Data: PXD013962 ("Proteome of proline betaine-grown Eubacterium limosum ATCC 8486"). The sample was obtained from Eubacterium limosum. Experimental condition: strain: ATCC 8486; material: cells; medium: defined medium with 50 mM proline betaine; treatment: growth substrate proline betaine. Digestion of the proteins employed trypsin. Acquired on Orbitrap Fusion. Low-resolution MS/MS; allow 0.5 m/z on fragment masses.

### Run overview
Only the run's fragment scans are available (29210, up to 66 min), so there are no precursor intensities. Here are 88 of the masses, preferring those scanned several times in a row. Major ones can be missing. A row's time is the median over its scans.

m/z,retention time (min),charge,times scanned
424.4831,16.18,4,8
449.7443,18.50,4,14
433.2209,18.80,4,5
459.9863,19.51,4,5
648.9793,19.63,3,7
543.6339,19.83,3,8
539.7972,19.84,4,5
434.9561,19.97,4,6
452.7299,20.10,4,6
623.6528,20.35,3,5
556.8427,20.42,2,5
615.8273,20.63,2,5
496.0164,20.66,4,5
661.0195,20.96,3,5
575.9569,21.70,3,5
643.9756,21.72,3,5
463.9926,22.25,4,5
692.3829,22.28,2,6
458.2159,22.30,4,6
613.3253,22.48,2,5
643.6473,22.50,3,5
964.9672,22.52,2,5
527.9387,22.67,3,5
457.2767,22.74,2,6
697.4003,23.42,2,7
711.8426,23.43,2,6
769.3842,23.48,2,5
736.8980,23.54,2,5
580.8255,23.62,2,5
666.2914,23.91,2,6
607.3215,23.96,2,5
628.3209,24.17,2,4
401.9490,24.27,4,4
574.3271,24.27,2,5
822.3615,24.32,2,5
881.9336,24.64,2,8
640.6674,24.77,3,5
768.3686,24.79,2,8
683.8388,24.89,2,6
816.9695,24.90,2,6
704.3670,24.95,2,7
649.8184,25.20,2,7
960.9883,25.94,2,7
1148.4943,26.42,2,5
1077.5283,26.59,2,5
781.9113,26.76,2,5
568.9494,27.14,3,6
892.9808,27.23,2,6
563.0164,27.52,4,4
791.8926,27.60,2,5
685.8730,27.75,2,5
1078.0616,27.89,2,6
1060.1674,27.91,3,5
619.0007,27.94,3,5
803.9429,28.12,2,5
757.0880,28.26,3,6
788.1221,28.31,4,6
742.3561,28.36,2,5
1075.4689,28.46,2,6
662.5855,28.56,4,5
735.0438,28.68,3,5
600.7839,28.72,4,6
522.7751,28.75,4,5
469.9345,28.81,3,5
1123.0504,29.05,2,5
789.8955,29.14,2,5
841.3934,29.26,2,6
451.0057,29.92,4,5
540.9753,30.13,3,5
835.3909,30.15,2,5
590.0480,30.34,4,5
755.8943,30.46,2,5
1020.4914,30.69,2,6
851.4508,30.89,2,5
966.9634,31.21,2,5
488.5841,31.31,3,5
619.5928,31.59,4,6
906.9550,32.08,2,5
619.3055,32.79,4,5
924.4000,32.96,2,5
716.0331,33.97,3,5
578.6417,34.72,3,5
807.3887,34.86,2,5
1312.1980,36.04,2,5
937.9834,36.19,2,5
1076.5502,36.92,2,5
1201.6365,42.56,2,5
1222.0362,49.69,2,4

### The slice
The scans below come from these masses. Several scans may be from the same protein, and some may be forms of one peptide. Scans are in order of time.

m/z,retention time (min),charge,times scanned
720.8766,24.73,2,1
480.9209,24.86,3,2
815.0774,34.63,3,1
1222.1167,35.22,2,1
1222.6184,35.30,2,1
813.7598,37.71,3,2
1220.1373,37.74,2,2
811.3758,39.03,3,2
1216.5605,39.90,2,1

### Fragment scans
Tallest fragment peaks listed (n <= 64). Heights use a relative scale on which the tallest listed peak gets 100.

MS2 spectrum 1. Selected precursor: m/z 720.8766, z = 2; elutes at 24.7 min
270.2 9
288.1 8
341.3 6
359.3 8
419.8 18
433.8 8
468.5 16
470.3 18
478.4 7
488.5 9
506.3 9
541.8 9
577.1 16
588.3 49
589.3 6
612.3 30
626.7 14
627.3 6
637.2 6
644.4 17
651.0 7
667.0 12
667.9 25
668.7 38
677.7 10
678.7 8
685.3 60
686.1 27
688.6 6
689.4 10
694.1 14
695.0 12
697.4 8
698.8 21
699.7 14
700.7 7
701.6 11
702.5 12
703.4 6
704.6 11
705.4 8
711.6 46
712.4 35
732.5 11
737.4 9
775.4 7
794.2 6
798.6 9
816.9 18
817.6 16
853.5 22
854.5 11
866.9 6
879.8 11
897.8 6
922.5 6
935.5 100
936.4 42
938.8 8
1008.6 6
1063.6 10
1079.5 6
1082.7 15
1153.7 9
Best candidate: STVAFPHLPENTK
Match probability: 0.99
From: 3-isopropylmalate dehydratase large subunit (leuC, A0AAC9QY92)
Fragment matches: y8 (935.5) | y5 (588.3) | parent-H2O 2+ (711.6) | y8 M+1 (936.4) | b8 (853.5) | y7 2+ (419.8) | y8 2+ (468.5) | y9 (1082.7) | b8 M+1 (854.5) | y6 (701.6) | y12 2+ (677.7) | b5 (506.3) | b3-H2O (270.2) | y9 2+ (541.8) | y10 (1153.7) | b3 (288.1) | b4 (359.3) | a5 (478.4) | a9 (922.5) | b10 (1079.5) | y5 M+1 (589.3) | b4-H2O (341.3)

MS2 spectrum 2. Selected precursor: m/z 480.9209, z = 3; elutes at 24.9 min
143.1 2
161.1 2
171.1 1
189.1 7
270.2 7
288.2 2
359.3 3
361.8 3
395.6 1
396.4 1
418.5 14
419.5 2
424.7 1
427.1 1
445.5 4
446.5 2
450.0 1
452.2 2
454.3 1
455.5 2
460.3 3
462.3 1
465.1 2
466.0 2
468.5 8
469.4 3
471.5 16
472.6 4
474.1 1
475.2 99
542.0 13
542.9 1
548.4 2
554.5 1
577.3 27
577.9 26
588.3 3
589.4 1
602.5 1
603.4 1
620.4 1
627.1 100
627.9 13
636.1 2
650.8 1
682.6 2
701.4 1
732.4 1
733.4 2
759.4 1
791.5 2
Same neutral mass as scan 1, in a different charge state and at about the same time. Recurring here: scan 1's b3, b4, y5, y8 2+ and y9 2+.
Best candidate: STVAFPHLPENTK
Match probability: 0.99
From: 3-isopropylmalate dehydratase large subunit (leuC, A0AAC9QY92)
Fragment matches: y11 2+ (627.1) | parent-H2O 3+ (475.2) | y10 2+ (577.3) | b8-H2O 2+ or y11 3+ (418.5) | y9 2+ (542.0) | y8 2+ (468.5) | b3-H2O (270.2) | b2 (189.1) | y5 (588.3) | b4 (359.3) | b3 (288.2) | y5 M+1 (589.4)

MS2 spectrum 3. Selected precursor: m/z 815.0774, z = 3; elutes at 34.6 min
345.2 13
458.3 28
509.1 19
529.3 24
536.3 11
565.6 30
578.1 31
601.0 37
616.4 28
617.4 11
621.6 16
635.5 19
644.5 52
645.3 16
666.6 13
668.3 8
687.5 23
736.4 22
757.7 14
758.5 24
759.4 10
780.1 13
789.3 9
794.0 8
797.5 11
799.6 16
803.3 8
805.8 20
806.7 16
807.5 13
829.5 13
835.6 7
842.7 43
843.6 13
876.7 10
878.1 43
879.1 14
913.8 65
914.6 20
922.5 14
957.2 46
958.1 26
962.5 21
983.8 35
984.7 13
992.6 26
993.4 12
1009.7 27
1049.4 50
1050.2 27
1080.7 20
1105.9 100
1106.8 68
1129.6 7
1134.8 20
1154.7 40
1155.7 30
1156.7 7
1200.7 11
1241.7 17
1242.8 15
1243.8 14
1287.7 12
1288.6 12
Best candidate: MGHVDSEVYLASPEVAAASAILGR
Match probability: 0.99
From: 3-isopropylmalate dehydratase large subunit (leuC, A0AAC9QY92)
Fragment matches: y12 (1154.7) | y12 2+ (578.1) | y12 M+1 (1155.7) | y4 (458.3) | y6 (616.4) | y5 (529.3) | y8 (758.5) | y7 (687.5) | y13 (1241.7) | b12 2+ (645.3) | y13 2+ (621.6) | y13 M+1 (1242.8) | y3 (345.2) | y9 (829.5) | y6 M+1 (617.4) | y8 M+1 (759.4) | y17-H2O 2+ (835.6)

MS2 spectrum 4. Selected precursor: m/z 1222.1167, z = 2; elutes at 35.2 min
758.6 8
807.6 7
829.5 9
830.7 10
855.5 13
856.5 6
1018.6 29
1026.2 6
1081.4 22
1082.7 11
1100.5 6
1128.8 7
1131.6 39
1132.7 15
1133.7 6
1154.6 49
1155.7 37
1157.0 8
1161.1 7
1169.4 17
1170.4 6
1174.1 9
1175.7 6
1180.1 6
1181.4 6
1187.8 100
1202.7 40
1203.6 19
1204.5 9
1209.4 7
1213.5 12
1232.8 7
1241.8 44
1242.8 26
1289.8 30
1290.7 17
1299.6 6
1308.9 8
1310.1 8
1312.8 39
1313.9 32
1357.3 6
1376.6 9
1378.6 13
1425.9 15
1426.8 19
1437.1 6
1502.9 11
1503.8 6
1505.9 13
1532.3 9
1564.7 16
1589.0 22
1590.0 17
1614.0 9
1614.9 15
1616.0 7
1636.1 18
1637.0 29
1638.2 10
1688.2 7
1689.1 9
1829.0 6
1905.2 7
Same neutral mass as scan 3, at another charge. The peaks in common include scan 3's y8, y9, y12 and y13.
Best candidate: MGHVDSEVYLASPEVAAASAILGR
Match probability: 0.90
From: 3-isopropylmalate dehydratase large subunit (leuC, A0AAC9QY92)
Fragment matches: y12 (1154.6) | y13 (1241.8) | b11 (1202.7) | y14 (1312.8) | b10 (1131.6) | y12 M+1 (1155.7) | y14 M+1 (1313.9) | b12 (1289.8) | b9 (1018.6) | y13 M+1 (1242.8) | y16 (1589.0) | b11 M+1 (1203.6) | b12 M+1 (1290.7) | y16 M+1 (1590.0) | b15 (1614.9) | b10 M+1 (1132.7) | y15 (1425.9) | b8 (855.5) | parent-H2O 2+ (1213.5) | y9 (829.5) | y8 (758.6) | b15 M+1 (1616.0) | b8 M+1 (856.5)

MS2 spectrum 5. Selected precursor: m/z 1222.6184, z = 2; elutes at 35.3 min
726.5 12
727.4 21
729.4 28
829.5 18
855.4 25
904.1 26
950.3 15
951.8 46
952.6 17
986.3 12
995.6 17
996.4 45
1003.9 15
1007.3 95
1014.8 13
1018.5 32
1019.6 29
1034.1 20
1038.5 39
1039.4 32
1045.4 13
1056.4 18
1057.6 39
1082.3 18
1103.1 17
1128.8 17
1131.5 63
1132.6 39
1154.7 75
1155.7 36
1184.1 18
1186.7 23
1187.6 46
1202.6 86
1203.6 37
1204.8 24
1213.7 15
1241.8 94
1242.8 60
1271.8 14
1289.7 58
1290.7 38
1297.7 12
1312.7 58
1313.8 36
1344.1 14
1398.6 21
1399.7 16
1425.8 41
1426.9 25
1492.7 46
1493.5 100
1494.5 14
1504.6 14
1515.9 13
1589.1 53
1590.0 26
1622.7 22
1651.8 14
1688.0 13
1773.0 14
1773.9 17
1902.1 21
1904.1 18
Best candidate: MGHVDSEVYLASPEVAAASAILGR isolated at M+1
Match probability: 0.90
From: 3-isopropylmalate dehydratase large subunit (leuC, A0AAC9QY92)
Fragment matches: y13 (1241.8) | b11 (1202.6) | y12 (1154.7) | b10 (1131.5) | y13 M+1 (1242.8) | b12 (1289.7) | y14 (1312.7) | y16 (1589.1) | y15 (1425.8) | y11 (1057.6) | b10 M+1 (1132.6) | b12 M+1 (1290.7) | b11 M+1 (1203.6) | y14 M+1 (1313.8) | y12 M+1 (1155.7) | b9 (1018.5) | y16 M+1 (1590.0) | y15 M+1 (1426.9) | b8 (855.4) | y9 (829.5) | y19 (1904.1) | y17 (1688.0) | b14 (1515.9)

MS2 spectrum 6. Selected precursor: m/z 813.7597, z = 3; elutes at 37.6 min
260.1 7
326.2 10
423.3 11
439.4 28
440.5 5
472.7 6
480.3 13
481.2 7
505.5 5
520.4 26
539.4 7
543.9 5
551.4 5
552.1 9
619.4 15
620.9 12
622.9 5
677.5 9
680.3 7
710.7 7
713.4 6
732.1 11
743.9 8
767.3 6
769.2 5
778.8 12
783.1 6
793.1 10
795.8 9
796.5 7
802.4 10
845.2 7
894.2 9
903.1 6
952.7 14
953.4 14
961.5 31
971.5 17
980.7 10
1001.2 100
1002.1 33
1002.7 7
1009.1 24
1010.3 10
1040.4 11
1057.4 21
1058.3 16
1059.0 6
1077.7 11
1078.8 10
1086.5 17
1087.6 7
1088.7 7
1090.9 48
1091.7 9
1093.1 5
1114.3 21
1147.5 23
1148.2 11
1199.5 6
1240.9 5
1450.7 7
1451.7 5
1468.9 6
Best candidate: VLIIPATQQIYLDC[Carbamidomethyl]MEAGYLK
Match probability: 0.99
From: 3-isopropylmalate dehydratase large subunit (leuC, A0AAC9QY92)
Fragment matches: y17 2+ (1001.2) | b19 2+ (1090.9) | b4 (439.4) | b18 2+ (1009.1) | b20 2+ (1147.5) | y18 2+ (1057.4) | y19 2+ (1114.3) | y9 (1086.5) | y8 (971.5) | y16 2+ (952.7) | y4 (480.3) | b11 2+ (620.9) | b10 (1077.7) | y3 (423.3) | b17 2+ (980.7) | y13 2+ (802.4) | b3 (326.2) | b12 2+ (677.5) | y9 M+1 (1087.6) | y6 (680.3) | b10 2+ (539.4) | b13 (1468.9) | y10 (1199.5) | b4 M+1 (440.5) | y5 (551.4) | y9 2+ (543.9) | b11 (1240.9)

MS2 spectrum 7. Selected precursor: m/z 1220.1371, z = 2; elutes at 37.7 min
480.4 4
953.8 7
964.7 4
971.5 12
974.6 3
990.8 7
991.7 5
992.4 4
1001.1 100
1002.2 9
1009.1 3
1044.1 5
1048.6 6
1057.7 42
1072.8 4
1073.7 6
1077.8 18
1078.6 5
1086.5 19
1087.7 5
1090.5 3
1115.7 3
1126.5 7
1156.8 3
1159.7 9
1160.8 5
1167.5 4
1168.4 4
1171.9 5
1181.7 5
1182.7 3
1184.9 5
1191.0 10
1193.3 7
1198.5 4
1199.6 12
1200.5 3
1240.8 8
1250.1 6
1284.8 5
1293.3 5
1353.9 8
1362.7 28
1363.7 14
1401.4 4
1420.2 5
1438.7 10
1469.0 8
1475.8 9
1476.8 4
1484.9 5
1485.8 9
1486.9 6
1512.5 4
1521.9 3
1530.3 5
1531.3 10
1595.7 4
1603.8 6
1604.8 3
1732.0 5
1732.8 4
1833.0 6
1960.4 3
Same neutral mass as scan 6, at another charge and at about the same time. The peaks in common include scan 6's b11, b13, y4, y8, y9, y10, y17 2+ and y18 2+.
Best candidate: VLIIPATQQIYLDC[Carbamidomethyl]MEAGYLK
Match probability: 0.99
From: 3-isopropylmalate dehydratase large subunit (leuC, A0AAC9QY92)
Fragment matches: y17 2+ (1001.1) | y18 2+ (1057.7) | y11 (1362.7) | y9 (1086.5) | b10 (1077.8) | y11 M+1 (1363.7) | y10 (1199.6) | y8 (971.5) | y12 (1475.8) | b13 (1469.0) | b11 (1240.8) | b12 (1353.9) | y15 (1833.0) | y13 (1603.8) | y18-H2O 2+ (1048.6) | b10 M+1 (1078.6) | y10-H2O (1181.7) | b9 (964.7) | y12 M+1 (1476.8) | y4 (480.4) | y13 M+1 (1604.8) | y10 M+1 (1200.5)

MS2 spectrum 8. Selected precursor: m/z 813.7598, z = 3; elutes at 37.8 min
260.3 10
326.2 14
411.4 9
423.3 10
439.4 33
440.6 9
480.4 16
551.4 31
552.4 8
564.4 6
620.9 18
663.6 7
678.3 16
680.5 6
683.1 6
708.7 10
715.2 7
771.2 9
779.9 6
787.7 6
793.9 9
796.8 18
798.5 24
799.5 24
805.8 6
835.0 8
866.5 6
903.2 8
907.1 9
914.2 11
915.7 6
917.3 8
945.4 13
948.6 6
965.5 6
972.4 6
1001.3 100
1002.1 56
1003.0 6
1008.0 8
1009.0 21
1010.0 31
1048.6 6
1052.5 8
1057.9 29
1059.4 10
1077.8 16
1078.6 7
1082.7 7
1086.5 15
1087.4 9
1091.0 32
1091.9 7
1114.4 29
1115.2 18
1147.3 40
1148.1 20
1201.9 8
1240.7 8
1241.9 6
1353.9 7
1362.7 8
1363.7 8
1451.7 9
The same precursor as scan 6 and at about the same time. The peaks in common include that scan's y3, y4, y5, y6, y9, y17 2+, y18 2+ and y19 2+.
Best candidate: VLIIPATQQIYLDC[Carbamidomethyl]MEAGYLK
Match probability: 0.99
From: 3-isopropylmalate dehydratase large subunit (leuC, A0AAC9QY92)
Fragment matches: y17 2+ (1001.3) | b20 2+ (1147.3) | b4 (439.4) | b19 2+ (1091.0) | y5 (551.4) | y18 2+ (1057.9) | y19 2+ (1114.4) | b18 2+ (1009.0) | b11 2+ (620.9) | b10 (1077.8) | y4 (480.4) | y9 (1086.5) | b16 2+ (945.4) | b7 (708.7) | y2 (260.3) | y3 (423.3) | y9 M+1 (1087.4) | b4 M+1 (440.6) | a4 (411.4) | b11 (1240.7) | y11 (1362.7) | y15 2+ (917.3) | y5 M+1 (552.4) | y11 M+1 (1363.7) | b12 (1353.9) | b11 M+1 (1241.9) | y6 (680.5) | y14 2+ (866.5)

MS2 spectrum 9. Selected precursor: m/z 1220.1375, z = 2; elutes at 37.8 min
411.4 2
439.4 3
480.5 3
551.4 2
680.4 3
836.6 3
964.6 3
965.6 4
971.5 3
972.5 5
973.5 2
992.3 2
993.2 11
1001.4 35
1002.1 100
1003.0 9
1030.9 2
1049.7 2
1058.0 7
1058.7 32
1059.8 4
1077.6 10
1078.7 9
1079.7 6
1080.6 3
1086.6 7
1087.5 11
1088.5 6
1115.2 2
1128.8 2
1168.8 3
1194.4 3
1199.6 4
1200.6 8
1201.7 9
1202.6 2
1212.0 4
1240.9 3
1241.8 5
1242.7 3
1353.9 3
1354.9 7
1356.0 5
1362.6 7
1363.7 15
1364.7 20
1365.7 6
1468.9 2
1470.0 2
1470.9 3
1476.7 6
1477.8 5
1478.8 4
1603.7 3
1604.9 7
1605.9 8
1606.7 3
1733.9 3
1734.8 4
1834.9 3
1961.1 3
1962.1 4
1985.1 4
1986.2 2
Same precursor as scan 7 and at about the same time. The peaks in common include that scan's b13, y4, y8, y9, y10, y11, y13 and y17 2+.
Best candidate: VLIIPATQQIYLDC[Carbamidomethyl]MEAGYLK
Match probability: 0.99
From: 3-isopropylmalate dehydratase large subunit (leuC, A0AAC9QY92)
Fragment matches: y17 2+ (1001.4) | b10 (1077.6) | y9 (1086.6) | y11 (1362.6) | y10 (1199.6) | b4 (439.4) | y8 (971.5) | b11 (1240.9) | b9 (964.6) | b12 (1353.9) | b8 (836.6) | y4 (480.5) | y13 (1603.7) | a4 (411.4) | b13 (1468.9) | a10 (1049.7) | b13 M+1 (1470.0) | y5 (551.4)

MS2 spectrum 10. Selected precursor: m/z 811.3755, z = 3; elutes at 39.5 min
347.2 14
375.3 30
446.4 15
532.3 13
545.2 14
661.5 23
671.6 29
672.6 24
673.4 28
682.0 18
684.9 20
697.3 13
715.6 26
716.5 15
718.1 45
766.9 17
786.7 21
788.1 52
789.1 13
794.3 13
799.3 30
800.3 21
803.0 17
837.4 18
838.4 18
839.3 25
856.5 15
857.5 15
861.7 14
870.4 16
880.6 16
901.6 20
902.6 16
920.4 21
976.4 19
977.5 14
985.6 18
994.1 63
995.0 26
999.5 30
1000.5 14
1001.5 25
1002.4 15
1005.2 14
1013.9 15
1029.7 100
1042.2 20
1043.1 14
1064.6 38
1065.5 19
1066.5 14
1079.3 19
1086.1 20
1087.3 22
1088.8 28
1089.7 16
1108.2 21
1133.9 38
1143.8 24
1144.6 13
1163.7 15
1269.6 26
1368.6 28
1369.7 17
Best candidate: AFEADADAEYDAVYDINLADIK
Match probability: 0.90
From: 3-isopropylmalate dehydratase large subunit (leuC, A0AAC9QY92)
Fragment matches: b19 2+ (1029.7) | b18 2+ (994.1) | y9 (1064.6) | y3 (375.3) | b13 (1368.6) | y6 (673.4) | b12 (1269.6) | b21 2+ (1143.8) | b20 2+ (1087.3) | b9 (920.4) | b13 2+ (684.9) | y8 (901.6) | b13 M+1 (1369.7) | b16 2+ (880.6) | y4 (446.4) | y10 (1163.7)

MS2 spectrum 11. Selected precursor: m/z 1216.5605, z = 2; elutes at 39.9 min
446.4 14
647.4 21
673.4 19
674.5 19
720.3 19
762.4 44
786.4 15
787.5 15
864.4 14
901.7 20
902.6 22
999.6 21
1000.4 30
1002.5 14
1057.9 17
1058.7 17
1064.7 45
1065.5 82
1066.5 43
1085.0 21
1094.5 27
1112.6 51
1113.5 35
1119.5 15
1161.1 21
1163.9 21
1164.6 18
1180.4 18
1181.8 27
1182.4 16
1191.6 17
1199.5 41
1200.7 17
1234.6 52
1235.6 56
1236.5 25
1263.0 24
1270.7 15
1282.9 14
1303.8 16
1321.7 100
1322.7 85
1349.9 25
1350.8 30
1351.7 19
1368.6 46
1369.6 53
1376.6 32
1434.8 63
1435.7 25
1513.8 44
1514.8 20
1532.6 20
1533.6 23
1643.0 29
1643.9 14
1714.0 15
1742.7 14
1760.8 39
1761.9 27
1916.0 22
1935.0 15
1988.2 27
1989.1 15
The same neutral mass as scan 10, at another charge and at about the same time. Shared peaks include that scan's b13, y4, y6, y8, y9 and y10.
Best candidate: AFEADADAEYDAVYDINLADIK
Match probability: 0.90
From: 3-isopropylmalate dehydratase large subunit (leuC, A0AAC9QY92)
Fragment matches: b10-H2O (1065.5) | y11 (1234.6) | b13 (1368.6) | y9 (1064.7) | b10-H2O M+1 (1066.5) | y12 (1349.9) | y10 (1163.9) | y8 (901.7) | y6 (673.4) | b7 (720.3) | b11-H2O (1180.4) | y7 (786.4) | y4 (446.4)

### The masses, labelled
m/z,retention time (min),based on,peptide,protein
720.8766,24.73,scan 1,STVAFPHLPENTK,leuC
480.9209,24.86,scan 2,STVAFPHLPENTK,leuC
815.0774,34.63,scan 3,MGHVDSEVYLASPEVAAASAILGR,leuC
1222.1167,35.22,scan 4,MGHVDSEVYLASPEVAAASAILGR,leuC
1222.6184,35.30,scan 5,MGHVDSEVYLASPEVAAASAILGR isolated at M+1,leuC
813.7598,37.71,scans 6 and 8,VLIIPATQQIYLDC[Carbamidomethyl]MEAGYLK,leuC
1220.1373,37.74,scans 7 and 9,VLIIPATQQIYLDC[Carbamidomethyl]MEAGYLK,leuC
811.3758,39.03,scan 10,AFEADADAEYDAVYDINLADIK,leuC
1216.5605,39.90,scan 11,AFEADADAEYDAVYDINLADIK,leuC

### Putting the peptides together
- Scans 1, 2, 3, 4, 5, 6, 7, 8, 9, 10 and 11: 4 peptides of 3-isopropylmalate dehydratase large subunit (leuC, A0AAC9QY92). These scans cover residues 248-282, 327-347 and 390-413 of its 420 residues.